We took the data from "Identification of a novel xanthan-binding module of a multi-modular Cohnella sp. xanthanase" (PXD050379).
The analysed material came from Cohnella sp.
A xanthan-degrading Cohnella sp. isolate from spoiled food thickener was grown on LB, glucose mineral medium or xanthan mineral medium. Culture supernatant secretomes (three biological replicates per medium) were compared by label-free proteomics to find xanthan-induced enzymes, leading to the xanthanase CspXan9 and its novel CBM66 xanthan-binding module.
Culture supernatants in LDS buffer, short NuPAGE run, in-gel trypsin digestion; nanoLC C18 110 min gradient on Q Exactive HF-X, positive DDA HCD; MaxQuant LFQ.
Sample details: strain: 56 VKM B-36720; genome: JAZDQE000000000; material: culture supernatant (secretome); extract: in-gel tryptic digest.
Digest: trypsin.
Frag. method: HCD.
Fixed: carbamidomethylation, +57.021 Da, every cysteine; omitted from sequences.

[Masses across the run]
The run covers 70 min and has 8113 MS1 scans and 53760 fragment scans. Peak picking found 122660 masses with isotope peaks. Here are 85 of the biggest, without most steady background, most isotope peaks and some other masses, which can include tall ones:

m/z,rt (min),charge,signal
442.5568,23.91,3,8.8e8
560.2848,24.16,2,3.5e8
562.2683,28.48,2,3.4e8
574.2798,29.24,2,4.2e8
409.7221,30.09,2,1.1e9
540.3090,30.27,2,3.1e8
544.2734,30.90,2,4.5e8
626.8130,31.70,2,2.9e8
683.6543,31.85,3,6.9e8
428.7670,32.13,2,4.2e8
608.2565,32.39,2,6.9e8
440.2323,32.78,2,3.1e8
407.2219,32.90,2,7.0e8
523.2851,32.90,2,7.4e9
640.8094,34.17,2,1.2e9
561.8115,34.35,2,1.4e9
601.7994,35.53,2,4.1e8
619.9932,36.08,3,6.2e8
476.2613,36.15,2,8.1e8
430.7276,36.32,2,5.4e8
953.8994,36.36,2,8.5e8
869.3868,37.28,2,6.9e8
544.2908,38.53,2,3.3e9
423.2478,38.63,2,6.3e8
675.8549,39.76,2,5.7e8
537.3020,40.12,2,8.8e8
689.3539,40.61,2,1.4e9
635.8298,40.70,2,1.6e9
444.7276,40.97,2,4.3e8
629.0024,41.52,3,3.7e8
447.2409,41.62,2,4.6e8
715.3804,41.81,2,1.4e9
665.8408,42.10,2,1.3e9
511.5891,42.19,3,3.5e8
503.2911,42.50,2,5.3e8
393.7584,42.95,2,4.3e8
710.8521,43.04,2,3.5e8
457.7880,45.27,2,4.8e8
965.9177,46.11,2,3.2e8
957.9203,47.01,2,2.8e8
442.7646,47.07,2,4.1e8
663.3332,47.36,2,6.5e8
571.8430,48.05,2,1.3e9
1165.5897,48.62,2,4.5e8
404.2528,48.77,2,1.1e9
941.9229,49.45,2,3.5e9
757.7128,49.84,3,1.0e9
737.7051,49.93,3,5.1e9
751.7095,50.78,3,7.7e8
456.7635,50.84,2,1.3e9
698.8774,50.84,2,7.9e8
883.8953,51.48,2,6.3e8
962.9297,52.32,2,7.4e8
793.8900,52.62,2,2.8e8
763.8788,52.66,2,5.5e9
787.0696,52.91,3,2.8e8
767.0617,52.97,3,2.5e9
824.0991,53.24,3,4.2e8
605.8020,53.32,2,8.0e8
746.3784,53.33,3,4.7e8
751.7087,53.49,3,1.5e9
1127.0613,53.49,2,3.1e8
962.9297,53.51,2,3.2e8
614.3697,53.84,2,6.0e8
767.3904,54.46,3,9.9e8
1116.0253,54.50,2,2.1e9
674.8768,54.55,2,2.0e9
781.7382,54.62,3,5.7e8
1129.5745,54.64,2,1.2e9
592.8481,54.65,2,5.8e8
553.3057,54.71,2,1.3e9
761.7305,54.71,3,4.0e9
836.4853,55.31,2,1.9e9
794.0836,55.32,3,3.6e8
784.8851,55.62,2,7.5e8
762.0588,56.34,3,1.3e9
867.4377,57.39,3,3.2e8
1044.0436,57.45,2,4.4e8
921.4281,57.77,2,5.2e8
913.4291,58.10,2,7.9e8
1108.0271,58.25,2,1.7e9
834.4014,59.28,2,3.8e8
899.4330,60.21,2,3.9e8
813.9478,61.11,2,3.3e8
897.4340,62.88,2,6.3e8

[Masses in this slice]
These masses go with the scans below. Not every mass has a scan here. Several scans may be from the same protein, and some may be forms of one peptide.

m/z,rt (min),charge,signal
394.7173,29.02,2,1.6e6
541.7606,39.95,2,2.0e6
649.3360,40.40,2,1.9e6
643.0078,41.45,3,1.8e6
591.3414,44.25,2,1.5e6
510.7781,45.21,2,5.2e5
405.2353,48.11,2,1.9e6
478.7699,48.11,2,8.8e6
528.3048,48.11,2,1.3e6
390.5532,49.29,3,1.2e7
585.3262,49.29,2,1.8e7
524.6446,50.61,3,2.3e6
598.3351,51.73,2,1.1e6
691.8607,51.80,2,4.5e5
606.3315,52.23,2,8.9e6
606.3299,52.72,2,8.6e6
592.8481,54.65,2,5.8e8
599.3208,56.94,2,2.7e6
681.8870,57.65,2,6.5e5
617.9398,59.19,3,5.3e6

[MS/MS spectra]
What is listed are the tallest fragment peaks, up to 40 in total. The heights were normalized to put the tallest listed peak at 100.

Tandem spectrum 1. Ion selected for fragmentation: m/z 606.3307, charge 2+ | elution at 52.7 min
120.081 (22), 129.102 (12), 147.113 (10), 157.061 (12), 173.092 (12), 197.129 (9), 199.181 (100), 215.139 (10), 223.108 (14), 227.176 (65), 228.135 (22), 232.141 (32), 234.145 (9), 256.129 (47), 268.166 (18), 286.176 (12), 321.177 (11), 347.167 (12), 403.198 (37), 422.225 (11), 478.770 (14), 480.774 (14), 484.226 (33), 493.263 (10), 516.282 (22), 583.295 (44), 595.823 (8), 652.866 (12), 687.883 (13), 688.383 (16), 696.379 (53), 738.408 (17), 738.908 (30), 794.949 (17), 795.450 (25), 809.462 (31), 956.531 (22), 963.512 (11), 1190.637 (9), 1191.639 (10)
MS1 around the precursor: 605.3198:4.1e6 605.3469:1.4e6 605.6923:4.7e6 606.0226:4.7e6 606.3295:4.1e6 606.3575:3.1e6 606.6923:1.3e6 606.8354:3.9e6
Putative peptide: (ac)-GGVFLLVHDGR - very likely, 85% or anything else - long shot, 15%
Protein: Tail sheath protein (DFP98_1047, A0A3D9KGM3, Cohnella phaseoli)
Peak annotations:
| m/z | ion |
|---|---|
| 120.081 | imm. F |
| 157.061 | b2 |
| 199.181 | int(LL-CO) |
| 227.176 | int(LL) |
| 228.135 | a3 |
| 232.141 | y2 |
| 256.129 | b3 |
| 347.167 | y3 |
| 403.198 | b4 |
| 478.770 | y8++ |
| 484.226 | y4 |
| 516.282 | b5 |
| 583.295 | y5 |
| 696.379 | y6 |
| 809.462 | y7 |
| 956.531 | y8 |

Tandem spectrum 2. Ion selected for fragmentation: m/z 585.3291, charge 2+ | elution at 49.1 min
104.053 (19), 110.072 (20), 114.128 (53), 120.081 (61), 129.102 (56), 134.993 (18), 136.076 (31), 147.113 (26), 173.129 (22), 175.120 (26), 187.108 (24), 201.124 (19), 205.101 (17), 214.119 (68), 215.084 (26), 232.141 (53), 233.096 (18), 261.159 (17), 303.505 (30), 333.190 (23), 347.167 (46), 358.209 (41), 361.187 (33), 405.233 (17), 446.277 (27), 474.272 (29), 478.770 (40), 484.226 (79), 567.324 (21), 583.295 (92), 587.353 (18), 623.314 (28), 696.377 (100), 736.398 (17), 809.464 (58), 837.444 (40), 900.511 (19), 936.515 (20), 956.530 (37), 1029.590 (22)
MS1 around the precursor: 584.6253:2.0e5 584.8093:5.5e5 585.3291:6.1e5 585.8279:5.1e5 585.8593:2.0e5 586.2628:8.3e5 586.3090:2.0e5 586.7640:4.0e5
Compared with scan 1, the neutral mass is about 42.00 Da lighter. Recurring here: that scan's y2, y3, y4, y5, y6, y7, y8 and y8++. Shifted by that mass: scan 1's b4 to 361.187, b5 to 474.272.
Putative peptide: GGVFLLVHDGR - near certain, 99%
Protein: Tail sheath protein (DFP98_1047, A0A3D9KGM3, Cohnella phaseoli)
Peak annotations:
| m/z | ion |
|---|---|
| 110.072 | imm. H |
| 120.081 | imm. F |
| 175.120 | y1 |
| 214.119 | b3 |
| 232.141 | y2 |
| 261.159 | int(FL) |
| 333.190 | a4 |
| 347.167 | y3 |
| 361.187 | b4 |
| 405.233 | y7++ |
| 446.277 | a5 |
| 474.272 | b5 |
| 478.770 | y8++ |
| 484.226 | y4 |
| 583.295 | y5 |
| 587.353 | b6 |
| 696.377 | y6 |
| 809.464 | y7 |
| 956.530 | y8 |
Likely co-fragmented peptide: MTVTIYDVAR [z=2] - b2 233.096, y5 623.314, y6 736.398, y7 837.444, y8 936.515

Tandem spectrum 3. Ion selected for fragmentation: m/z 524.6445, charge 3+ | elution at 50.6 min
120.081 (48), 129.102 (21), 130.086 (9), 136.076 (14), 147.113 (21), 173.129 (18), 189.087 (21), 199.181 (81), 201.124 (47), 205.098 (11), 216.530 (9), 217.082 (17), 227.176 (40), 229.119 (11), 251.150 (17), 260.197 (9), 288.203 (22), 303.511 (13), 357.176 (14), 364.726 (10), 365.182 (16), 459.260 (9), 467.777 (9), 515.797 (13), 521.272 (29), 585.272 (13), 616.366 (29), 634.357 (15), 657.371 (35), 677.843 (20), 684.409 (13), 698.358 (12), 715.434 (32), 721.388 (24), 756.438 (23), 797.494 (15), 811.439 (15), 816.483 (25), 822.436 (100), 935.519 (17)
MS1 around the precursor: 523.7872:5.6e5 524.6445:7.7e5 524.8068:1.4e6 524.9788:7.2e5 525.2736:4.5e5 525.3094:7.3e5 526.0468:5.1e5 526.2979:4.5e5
Putative peptide: FGPKLNVTVEQVIK - near certain, 99%
Protein: S-layer homology domain-containing protein (KB449_35485, A0ABT6TTV6, Cohnella hashimotonis)
Peak annotations:
| m/z | ion |
|---|---|
| 120.081 | imm. F |
| 129.102 | y1-H2O |
| 130.086 | y1-NH3 |
| 147.113 | y1 |
| 205.098 | b2 |
| 260.197 | y2 |
| 357.176 | int(VEQ) |
| 616.366 | y5 |
| 657.371 | b6 |
| 684.409 | y12++ |
| 715.434 | y6 |
| 756.438 | b7 |
| 816.483 | y7 |

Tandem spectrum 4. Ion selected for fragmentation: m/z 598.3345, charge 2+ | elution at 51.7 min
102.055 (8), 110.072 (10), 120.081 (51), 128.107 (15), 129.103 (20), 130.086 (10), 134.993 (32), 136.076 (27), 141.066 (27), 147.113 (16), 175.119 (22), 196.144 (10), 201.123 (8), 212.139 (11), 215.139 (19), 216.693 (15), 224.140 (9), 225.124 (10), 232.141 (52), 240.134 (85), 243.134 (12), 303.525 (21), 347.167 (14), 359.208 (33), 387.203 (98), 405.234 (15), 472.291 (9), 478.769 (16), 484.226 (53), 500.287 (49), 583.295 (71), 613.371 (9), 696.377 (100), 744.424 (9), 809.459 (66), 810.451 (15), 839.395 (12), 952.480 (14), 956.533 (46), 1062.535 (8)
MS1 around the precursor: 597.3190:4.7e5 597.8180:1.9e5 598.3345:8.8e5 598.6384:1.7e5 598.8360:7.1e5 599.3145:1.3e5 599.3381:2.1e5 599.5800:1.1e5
Compared with scan 2, the neutral mass is about 26.01 Da heavier. The peaks in common include scan 2's y3, y4, y5, y6, y7, y7++, y8 and y8++. Moved by the same mass: scan 2's b3 to 240.134, b4 to 387.203, b5 to 500.287, b6 to 613.371.
Putative peptide: (+26)-GGVFLLVHDGR - very likely, 90%
Protein: Tail sheath protein (DFP98_1047, A0A3D9KGM3, Cohnella phaseoli)
Peak annotations:
| m/z | ion |
|---|---|
| 110.072 | imm. H |
| 120.081 | imm. F |
| 141.066 | b2 |
| 175.119 | y1 |
| 212.139 | a3 |
| 232.141 | y2 |
| 240.134 | b3 |
| 347.167 | y3 |
| 359.208 | a4 |
| 387.203 | b4 |
| 405.234 | y7++ |
| 472.291 | a5 |
| 478.769 | y8++ |
| 484.226 | y4 |
| 500.287 | b5 |
| 583.295 | y5 |
| 613.371 | b6 |
| 696.377 | y6 |
| 809.459 | y7 |
| 956.533 | y8 |

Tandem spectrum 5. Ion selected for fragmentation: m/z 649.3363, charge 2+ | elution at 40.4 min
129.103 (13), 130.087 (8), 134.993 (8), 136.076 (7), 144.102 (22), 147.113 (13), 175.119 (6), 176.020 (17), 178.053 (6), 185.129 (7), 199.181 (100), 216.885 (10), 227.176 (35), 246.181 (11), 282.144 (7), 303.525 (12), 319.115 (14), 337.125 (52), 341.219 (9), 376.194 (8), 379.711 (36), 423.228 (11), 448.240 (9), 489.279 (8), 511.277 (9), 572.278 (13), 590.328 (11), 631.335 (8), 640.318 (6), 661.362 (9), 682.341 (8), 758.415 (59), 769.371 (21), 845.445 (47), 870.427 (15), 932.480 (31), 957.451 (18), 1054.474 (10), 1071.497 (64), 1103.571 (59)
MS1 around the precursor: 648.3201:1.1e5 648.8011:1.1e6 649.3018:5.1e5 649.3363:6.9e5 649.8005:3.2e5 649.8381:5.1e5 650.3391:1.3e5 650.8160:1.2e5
Putative peptide: LVNTTSSFSDVK - very likely, 90%
Protein: S-layer homology domain-containing protein (KB449_35485, A0ABT6TTV6, Cohnella hashimotonis)
Peak annotations:
| m/z | ion |
|---|---|
| 129.103 | y1-H2O |
| 130.087 | y1-NH3 |
| 147.113 | y1 |
| 246.181 | y2 |
| 448.240 | y4 |
| 682.341 | y6 |
| 769.371 | y7 |
| 870.427 | y8 |

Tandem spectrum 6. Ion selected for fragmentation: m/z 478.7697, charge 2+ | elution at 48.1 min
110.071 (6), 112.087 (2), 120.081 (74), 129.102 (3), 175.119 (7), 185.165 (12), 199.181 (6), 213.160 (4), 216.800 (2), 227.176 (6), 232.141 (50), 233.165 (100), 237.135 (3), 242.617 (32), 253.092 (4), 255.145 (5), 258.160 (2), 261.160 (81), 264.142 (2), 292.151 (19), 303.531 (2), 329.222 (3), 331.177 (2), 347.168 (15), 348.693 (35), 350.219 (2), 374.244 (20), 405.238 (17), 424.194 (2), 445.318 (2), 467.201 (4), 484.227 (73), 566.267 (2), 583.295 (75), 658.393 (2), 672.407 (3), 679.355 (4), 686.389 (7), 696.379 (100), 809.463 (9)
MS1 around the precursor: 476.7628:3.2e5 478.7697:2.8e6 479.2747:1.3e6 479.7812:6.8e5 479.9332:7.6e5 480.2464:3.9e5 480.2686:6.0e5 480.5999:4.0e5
Against scan 2, this peptide measures about 213.12 Da lighter. The peaks in common include scan 2's y1, y2, y3, y4, y5, y6, y7 and y7++. Shifted by that mass: that scan's b5 to 261.160 (b2 here).
Putative peptide: FLLVHDGR - near certain, 99%
Protein: Tail sheath protein (DFP98_1047, A0A3D9KGM3, Cohnella phaseoli)
Peak annotations:
| m/z | ion |
|---|---|
| 110.071 | imm. H |
| 112.087 | imm. R-NH3 |
| 120.081 | imm. F |
| 175.119 | y1 |
| 185.165 | int(LV-CO) |
| 199.181 | int(LL-CO) |
| 213.160 | int(LV) |
| 227.176 | int(LL) |
| 232.141 | y2 |
| 233.165 | a2 |
| 237.135 | int(VH) |
| 242.617 | y4++ |
| 253.092 | int(HD) |
| 261.160 | b2 |
| 292.151 | y5++ |
| 347.168 | y3 |
| 348.693 | y6++ |
| 350.219 | int(LVH) |
| 374.244 | b3 |
| 405.238 | y7++ |
| 467.201 | y4-NH3 |
| 484.227 | y4 |
| 566.267 | y5-NH3 |
| 583.295 | y5 |
| 679.355 | y6-NH3 |
| 696.379 | y6 |
| 809.463 | y7 |

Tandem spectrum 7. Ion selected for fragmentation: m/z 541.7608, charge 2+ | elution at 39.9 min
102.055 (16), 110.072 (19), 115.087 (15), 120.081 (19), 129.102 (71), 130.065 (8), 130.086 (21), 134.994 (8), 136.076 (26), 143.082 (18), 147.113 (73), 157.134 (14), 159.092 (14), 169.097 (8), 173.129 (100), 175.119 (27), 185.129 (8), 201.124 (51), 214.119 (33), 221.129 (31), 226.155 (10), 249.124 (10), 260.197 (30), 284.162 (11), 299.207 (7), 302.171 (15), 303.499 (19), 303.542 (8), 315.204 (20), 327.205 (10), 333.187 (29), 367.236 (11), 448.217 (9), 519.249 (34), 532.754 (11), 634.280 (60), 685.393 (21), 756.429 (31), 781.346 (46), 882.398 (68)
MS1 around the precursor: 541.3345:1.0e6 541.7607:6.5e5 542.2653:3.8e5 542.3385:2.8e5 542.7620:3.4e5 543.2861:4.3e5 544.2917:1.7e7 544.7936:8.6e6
Putative peptide: SLTFDADTGR - near certain, 99%
Protein: Uncharacterized protein DUF4163 (DFP98_14214, A0A3D9I1D2, Cohnella phaseoli)
Peak annotations:
| m/z | ion |
|---|---|
| 120.081 | imm. F |
| 173.129 | a2 |
| 175.119 | y1 |
| 201.124 | b2 |
| 221.129 | int(TF-CO) |
| 249.124 | int(TF) |
| 284.162 | b3-H2O |
| 302.171 | b3 |
| 333.187 | y3 |
| 448.217 | y4 |
| 519.249 | y5 |
| 532.754 | precursor-H2O++ |
| 634.280 | y6 |
| 781.346 | y7 |
| 882.398 | y8 |

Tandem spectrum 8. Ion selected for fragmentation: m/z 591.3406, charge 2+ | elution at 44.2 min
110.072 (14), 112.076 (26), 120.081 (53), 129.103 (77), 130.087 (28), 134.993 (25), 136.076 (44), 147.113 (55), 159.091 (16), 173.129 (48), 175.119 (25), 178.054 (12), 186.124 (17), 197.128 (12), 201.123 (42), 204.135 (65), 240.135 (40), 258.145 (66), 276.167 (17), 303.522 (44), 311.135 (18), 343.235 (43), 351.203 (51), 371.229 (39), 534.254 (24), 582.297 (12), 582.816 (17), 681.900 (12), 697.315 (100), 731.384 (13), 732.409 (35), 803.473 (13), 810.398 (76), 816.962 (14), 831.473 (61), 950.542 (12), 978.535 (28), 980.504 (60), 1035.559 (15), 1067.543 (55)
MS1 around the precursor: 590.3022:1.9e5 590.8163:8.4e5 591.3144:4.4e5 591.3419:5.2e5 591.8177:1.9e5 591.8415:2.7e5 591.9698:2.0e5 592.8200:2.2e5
Putative peptide: not identified

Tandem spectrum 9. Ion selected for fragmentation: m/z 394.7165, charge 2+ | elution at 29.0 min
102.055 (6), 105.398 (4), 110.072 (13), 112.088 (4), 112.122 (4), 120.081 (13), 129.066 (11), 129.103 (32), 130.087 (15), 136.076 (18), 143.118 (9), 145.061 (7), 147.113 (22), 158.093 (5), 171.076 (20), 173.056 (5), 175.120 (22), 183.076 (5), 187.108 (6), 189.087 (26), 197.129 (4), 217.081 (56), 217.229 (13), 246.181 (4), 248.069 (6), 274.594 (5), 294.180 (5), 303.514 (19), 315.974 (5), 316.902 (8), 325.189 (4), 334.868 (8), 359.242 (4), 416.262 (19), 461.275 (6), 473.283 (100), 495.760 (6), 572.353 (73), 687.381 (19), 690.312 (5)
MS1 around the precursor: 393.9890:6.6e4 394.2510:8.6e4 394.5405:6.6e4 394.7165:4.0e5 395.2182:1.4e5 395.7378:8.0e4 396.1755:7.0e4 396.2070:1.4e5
Putative peptide: TDVGGALR - near certain, 99%
Protein: Sugar-binding protein (KB449_19365, A0ABT6TJX3, Cohnella hashimotonis)
Peak annotations:
| m/z | ion |
|---|---|
| 112.088 | imm. R-NH3 |
| 129.066 | int(GA) |
| 158.093 | y1-NH3 |
| 175.120 | y1 |
| 189.087 | a2 |
| 217.081 | b2 |
| 359.242 | y3 |
| 416.262 | y4 |
| 473.283 | y5 |
| 572.353 | y6 |
| 687.381 | y7 |

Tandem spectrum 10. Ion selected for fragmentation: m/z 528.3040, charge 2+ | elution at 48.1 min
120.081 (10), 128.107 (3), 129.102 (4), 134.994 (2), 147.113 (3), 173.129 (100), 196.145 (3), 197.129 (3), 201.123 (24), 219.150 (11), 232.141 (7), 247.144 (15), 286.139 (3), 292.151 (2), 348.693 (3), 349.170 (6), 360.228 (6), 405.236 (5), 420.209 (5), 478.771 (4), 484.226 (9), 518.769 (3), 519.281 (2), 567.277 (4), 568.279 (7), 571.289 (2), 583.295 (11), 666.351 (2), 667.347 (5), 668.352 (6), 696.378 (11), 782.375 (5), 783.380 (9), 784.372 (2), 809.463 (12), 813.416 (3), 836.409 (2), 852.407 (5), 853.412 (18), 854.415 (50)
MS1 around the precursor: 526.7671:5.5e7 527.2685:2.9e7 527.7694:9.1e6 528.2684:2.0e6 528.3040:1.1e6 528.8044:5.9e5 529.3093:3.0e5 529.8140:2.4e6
Relative to scan 6, the neutral mass is about 99.07 Da heavier. The two peak together, so the shorter may have broken off the longer in the ion source. The peaks in common include that scan's y2, y4, y5, y5++, y6, y6++, y7 and y7++. Moved by the same mass: scan 6's b2 to 360.228 (b3 here).
Putative peptide: VFLLVHDGR - near certain, 99%
Protein: Tail sheath protein (DFP98_1047, A0A3D9KGM3, Cohnella phaseoli)
Peak annotations:
| m/z | ion |
|---|---|
| 120.081 | imm. F |
| 219.150 | a2 |
| 232.141 | y2 |
| 247.144 | b2 |
| 292.151 | y5++ |
| 348.693 | y6++ |
| 360.228 | b3 |
| 405.236 | y7++ |
| 478.771 | y8++ |
| 484.226 | y4 |
| 583.295 | y5 |
| 696.378 | y6 |
| 809.463 | y7 |

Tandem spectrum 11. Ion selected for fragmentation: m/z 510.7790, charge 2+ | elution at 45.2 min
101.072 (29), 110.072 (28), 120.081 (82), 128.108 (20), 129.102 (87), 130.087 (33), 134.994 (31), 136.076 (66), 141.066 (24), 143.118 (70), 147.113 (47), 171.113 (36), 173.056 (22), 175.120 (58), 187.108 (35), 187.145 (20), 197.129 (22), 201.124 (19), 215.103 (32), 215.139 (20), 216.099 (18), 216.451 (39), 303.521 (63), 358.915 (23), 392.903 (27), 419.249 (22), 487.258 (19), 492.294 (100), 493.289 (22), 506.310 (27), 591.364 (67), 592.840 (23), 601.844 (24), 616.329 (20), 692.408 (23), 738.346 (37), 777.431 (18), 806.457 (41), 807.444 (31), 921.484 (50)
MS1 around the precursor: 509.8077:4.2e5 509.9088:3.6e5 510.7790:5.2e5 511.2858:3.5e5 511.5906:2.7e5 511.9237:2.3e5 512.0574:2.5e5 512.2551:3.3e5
Putative peptide: VDNTVGIFR - near certain, 99%
Protein: Sugar-binding protein (KB449_19365, A0ABT6TJX3, Cohnella hashimotonis)
Peak annotations:
| m/z | ion |
|---|---|
| 120.081 | imm. F |
| 175.120 | y1 |
| 187.108 | a2 |
| 215.103 | b2 |
| 492.294 | y4 |
| 591.364 | y5 |
| 692.408 | y6 |
| 806.457 | y7 |
| 921.484 | y8 |

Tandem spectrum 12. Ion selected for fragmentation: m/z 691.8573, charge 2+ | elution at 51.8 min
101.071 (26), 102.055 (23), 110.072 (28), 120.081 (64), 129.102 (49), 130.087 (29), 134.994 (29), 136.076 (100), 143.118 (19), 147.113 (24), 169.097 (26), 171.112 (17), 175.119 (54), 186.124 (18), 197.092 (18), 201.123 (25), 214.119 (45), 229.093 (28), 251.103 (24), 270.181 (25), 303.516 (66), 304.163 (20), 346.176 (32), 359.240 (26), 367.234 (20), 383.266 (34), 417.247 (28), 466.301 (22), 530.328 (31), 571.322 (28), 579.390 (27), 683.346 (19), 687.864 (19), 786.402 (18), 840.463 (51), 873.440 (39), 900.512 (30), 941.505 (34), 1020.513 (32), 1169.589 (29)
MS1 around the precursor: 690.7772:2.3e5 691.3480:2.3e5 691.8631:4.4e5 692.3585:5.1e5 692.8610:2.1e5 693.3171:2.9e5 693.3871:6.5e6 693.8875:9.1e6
Putative peptide: VNNNTFYLLER - near certain, 99%
Protein: Sugar-binding protein (KB449_19365, A0ABT6TJX3, Cohnella hashimotonis)
Peak annotations:
| m/z | ion |
|---|---|
| 102.055 | imm. E |
| 120.081 | imm. F |
| 136.076 | imm. Y |
| 175.119 | y1 |
| 186.124 | a2 |
| 197.092 | b2-NH3 |
| 214.119 | b2 |
| 229.093 | int(NN) |
| 304.163 | y2 |
| 417.247 | y3 |
| 530.328 | y4 |
| 683.346 | precursor-NH3++ |
| 840.463 | y6 |
| 941.505 | y7 |
| 1169.589 | y9 |

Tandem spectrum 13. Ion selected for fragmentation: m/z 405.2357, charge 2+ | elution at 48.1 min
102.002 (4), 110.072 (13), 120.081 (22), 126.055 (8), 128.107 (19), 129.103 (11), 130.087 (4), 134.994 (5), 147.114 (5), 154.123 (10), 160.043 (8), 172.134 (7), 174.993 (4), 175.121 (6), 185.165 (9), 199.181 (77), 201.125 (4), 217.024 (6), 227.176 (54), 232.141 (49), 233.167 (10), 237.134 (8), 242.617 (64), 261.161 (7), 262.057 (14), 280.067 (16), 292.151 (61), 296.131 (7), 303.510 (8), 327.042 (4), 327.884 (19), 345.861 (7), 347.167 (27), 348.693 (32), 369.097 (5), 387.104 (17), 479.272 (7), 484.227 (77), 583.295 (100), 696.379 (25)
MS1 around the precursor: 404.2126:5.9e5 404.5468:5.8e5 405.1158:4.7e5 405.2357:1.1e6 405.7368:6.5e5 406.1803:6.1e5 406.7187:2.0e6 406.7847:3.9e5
Compared with scan 6, the neutral mass is about 147.07 Da lighter. The two peak together, so the shorter may have broken off the longer in the ion source. Recurring here: scan 6's y2, y3, y4, y4++, y5, y5++, y6 and y6++. Moved by the same mass: scan 6's b3 to 227.176 (b2 here).
Putative peptide: LLVHDGR - very likely, 95%
Protein: Tail sheath protein (DFP98_1047, A0A3D9KGM3, Cohnella phaseoli)
Peak annotations:
| m/z | ion |
|---|---|
| 110.072 | imm. H |
| 175.121 | y1 |
| 199.181 | a2 |
| 227.176 | b2 |
| 232.141 | y2 |
| 237.134 | int(VH) |
| 242.617 | y4++ |
| 292.151 | y5++ |
| 347.167 | y3 |
| 348.693 | y6++ |
| 484.227 | y4 |
| 583.295 | y5 |
| 696.379 | y6 |

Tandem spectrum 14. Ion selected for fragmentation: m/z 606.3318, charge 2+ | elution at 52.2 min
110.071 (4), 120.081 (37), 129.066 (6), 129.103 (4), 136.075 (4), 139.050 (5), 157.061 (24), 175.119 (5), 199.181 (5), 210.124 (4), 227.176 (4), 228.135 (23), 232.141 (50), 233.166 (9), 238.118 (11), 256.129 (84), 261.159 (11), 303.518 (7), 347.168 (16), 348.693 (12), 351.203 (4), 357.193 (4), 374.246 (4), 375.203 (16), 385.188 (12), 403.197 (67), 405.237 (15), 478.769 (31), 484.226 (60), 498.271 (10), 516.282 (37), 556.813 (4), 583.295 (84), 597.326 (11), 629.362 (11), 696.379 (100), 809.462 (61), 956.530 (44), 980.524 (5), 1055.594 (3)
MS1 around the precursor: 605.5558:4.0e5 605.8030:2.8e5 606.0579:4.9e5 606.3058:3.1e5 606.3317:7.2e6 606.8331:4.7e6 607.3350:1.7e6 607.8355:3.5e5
The same precursor as scan 1 and at about the same time. The peaks in common include scan 1's y2, y3, y4, y5, y6, y7, y8 and y8++.
Putative peptide: (ac)-GGVFLLVHDGR - very likely, 85% or anything else - long shot, 15%
Protein: Tail sheath protein (DFP98_1047, A0A3D9KGM3, Cohnella phaseoli)
Peak annotations:
| m/z | ion |
|---|---|
| 110.071 | imm. H |
| 120.081 | imm. F |
| 129.066 | a2 |
| 139.050 | b2-H2O |
| 157.061 | b2 |
| 175.119 | y1 |
| 199.181 | int(LL-CO) |
| 227.176 | int(LL) |
| 228.135 | a3 |
| 232.141 | y2 |
| 233.166 | int(FL-CO) |
| 238.118 | b3-H2O |
| 256.129 | b3 |
| 261.159 | int(FL) |
| 347.168 | y3 |
| 348.693 | y6++ |
| 374.246 | int(FLL) |
| 375.203 | a4 |
| 385.188 | b4-H2O |
| 403.197 | b4 |
| 405.237 | y7++ |
| 478.769 | y8++ |
| 484.226 | y4 |
| 498.271 | b5-H2O |
| 516.282 | b5 |
| 556.813 | y10++ |
| 583.295 | y5 |
| 597.326 | precursor-H2O++ |
| 629.362 | b6 |
| 696.379 | y6 |
| 809.462 | y7 |
| 956.530 | y8 |
| 980.524 | b9 |
| 1055.594 | y9 |

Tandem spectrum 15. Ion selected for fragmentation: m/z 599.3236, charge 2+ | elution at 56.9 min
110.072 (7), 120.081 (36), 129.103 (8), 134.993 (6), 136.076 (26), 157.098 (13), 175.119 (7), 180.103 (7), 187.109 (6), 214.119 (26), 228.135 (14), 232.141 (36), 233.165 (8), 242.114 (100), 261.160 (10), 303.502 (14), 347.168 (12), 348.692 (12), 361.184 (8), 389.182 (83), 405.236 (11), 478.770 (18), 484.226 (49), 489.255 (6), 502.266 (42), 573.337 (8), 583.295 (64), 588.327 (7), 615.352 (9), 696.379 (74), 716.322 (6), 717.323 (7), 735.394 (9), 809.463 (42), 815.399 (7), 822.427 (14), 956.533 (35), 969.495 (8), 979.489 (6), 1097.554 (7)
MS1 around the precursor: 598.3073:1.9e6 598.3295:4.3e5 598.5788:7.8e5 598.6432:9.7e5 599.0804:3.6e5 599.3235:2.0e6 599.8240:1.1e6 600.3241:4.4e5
Relative to scan 2, this peptide measures about 27.99 Da heavier. Shared peaks include that scan's y3, y4, y5, y6, y7, y7++, y8 and y8++. Moved by the same mass: that scan's b3 to 242.114, b4 to 389.182, b5 to 502.266, b6 to 615.352.
Putative peptide: (fo)-GGVFLLVHDGR - very likely, 85% or anything else - long shot, 15%
Protein: Tail sheath protein (DFP98_1047, A0A3D9KGM3, Cohnella phaseoli)
Peak annotations:
| m/z | ion |
|---|---|
| 110.072 | imm. H |
| 120.081 | imm. F |
| 129.103 | int(GV-CO) |
| 157.098 | int(GV) |
| 175.119 | y1 |
| 214.119 | a3 |
| 232.141 | y2 |
| 233.165 | int(FL-CO) |
| 242.114 | b3 |
| 261.160 | int(FL) |
| 347.168 | y3 |
| 348.692 | y6++ |
| 361.184 | a4 |
| 389.182 | b4 |
| 405.236 | y7++ |
| 478.770 | y8++ |
| 484.226 | y4 |
| 502.266 | b5 |
| 583.295 | y5 |
| 615.352 | b6 |
| 696.379 | y6 |
| 809.463 | y7 |
| 956.533 | y8 |

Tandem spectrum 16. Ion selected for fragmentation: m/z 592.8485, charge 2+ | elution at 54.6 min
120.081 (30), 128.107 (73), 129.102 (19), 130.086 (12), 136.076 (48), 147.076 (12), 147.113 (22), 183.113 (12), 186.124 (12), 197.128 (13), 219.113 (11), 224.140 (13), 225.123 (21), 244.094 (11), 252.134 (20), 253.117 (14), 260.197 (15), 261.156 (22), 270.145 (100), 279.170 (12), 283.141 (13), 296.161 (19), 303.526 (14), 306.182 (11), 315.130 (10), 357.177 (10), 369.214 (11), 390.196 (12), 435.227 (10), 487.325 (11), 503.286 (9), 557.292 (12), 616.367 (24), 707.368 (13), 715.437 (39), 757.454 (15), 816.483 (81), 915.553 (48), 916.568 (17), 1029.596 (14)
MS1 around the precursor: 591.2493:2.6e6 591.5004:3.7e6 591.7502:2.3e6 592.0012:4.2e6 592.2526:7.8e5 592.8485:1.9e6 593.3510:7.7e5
Against scan 3, the neutral mass is about 387.23 Da lighter. Shared peaks include that scan's y1, y2, y5, y6 and y7. Shifted by that mass: scan 3's b6 to 270.145 (b2 here), b7 to 369.214 (b3 here).
Putative peptide: (ac)-LNVTVEQVIK - toss-up, 55% or anything else - toss-up, 45%
Protein: S-layer homology domain-containing protein (KB449_35485, A0ABT6TTV6, Cohnella hashimotonis), if the peptide is right
Peak annotations:
| m/z | ion |
|---|---|
| 128.107 | a1 |
| 129.102 | y1-H2O |
| 130.086 | y1-NH3 |
| 147.113 | y1 |
| 252.134 | b2-H2O |
| 253.117 | b2-NH3 |
| 260.197 | y2 |
| 270.145 | b2 |
| 357.177 | int(VEQ) |
| 369.214 | b3 |
| 487.325 | y4 |
| 616.367 | y5 |
| 715.437 | y6 |
| 816.483 | y7 |
| 915.553 | y8 |
| 1029.596 | y9 |

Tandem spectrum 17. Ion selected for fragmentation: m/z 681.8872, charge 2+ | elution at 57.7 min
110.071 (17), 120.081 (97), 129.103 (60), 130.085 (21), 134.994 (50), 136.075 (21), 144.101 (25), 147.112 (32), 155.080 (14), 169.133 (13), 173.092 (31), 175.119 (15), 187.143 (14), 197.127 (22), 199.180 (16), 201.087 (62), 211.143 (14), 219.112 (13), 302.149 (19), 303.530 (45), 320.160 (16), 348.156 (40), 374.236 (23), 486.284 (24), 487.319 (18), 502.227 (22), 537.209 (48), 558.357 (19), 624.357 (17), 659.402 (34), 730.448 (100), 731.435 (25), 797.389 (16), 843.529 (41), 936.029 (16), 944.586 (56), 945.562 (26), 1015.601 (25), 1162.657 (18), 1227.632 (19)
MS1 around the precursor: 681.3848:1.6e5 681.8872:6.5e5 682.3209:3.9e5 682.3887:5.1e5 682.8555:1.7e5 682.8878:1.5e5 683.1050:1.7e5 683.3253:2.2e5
Putative peptide: AEFATIVASVGGLK - near certain, 98%
Protein: S-layer homology domain-containing protein (KB449_35485, A0ABT6TTV6, Cohnella hashimotonis)
Peak annotations:
| m/z | ion |
|---|---|
| 120.081 | imm. F |
| 129.103 | y1-H2O |
| 130.085 | y1-NH3 |
| 147.112 | y1 |
| 173.092 | a2 |
| 201.087 | b2 |
| 219.112 | int(FA) |
| 320.160 | a3 |
| 348.156 | b3 |
| 374.236 | y4 |
| 502.227 | b5-H2O |
| 730.448 | y8 |
| 843.529 | y9 |
| 944.586 | y10 |
| 1015.601 | y11 |

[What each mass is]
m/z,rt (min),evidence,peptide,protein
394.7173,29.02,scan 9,TDVGGALR,Sugar-binding protein (A0ABT6TJX3)
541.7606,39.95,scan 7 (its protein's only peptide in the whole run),SLTFDADTGR,Uncharacterized protein DUF4163 (A0A3D9I1D2) (rests on one peptide)
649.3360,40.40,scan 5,LVNTTSSFSDVK,S-layer homology domain-containing protein (A0ABT6TTV6)
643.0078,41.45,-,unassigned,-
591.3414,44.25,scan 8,unassigned,-
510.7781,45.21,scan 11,VDNTVGIFR,Sugar-binding protein (A0ABT6TJX3)
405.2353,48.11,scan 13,LLVHDGR,Tail sheath protein (A0A3D9KGM3)
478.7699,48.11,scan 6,FLLVHDGR,Tail sheath protein (A0A3D9KGM3)
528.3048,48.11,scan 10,VFLLVHDGR,Tail sheath protein (A0A3D9KGM3)
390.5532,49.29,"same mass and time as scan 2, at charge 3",GGVFLLVHDGR,Tail sheath protein (A0A3D9KGM3)
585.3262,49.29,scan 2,GGVFLLVHDGR,Tail sheath protein (A0A3D9KGM3)
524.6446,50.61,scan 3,FGPKLNVTVEQVIK,S-layer homology domain-containing protein (A0ABT6TTV6)
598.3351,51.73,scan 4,(+26)-GGVFLLVHDGR,Tail sheath protein (A0A3D9KGM3)
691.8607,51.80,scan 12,VNNNTFYLLER,Sugar-binding protein (A0ABT6TJX3)
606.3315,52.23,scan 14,(ac)-GGVFLLVHDGR,Tail sheath protein (A0A3D9KGM3)
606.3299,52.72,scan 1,(ac)-GGVFLLVHDGR,Tail sheath protein (A0A3D9KGM3)
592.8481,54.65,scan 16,(ac)-LNVTVEQVIK (uncertain),"S-layer homology domain-containing protein (A0ABT6TTV6), if the peptide is right"
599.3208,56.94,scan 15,(fo)-GGVFLLVHDGR,Tail sheath protein (A0A3D9KGM3)
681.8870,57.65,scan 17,AEFATIVASVGGLK,S-layer homology domain-containing protein (A0ABT6TTV6)
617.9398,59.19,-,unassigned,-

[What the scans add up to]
- Scans 1, 2, 4, 6, 10, 13, 14 and 15: 4 peptides of Tail sheath protein (DFP98_1047, A0A3D9KGM3, Cohnella phaseoli). These scans cover residues 353-363 of its 482 residues.
- Scans 3, 5 and 17: 3 peptides of S-layer homology domain-containing protein (KB449_35485, A0ABT6TTV6, Cohnella hashimotonis). These scans cover residues 61-86 and 112-125 of its 918 residues. Scan 16 may belong here too.
- Scans 9, 11 and 12: 3 peptides of Sugar-binding protein (KB449_19365, A0ABT6TJX3, Cohnella hashimotonis). These scans cover residues 70-77, 549-559 and 654-662 of its 1645 residues.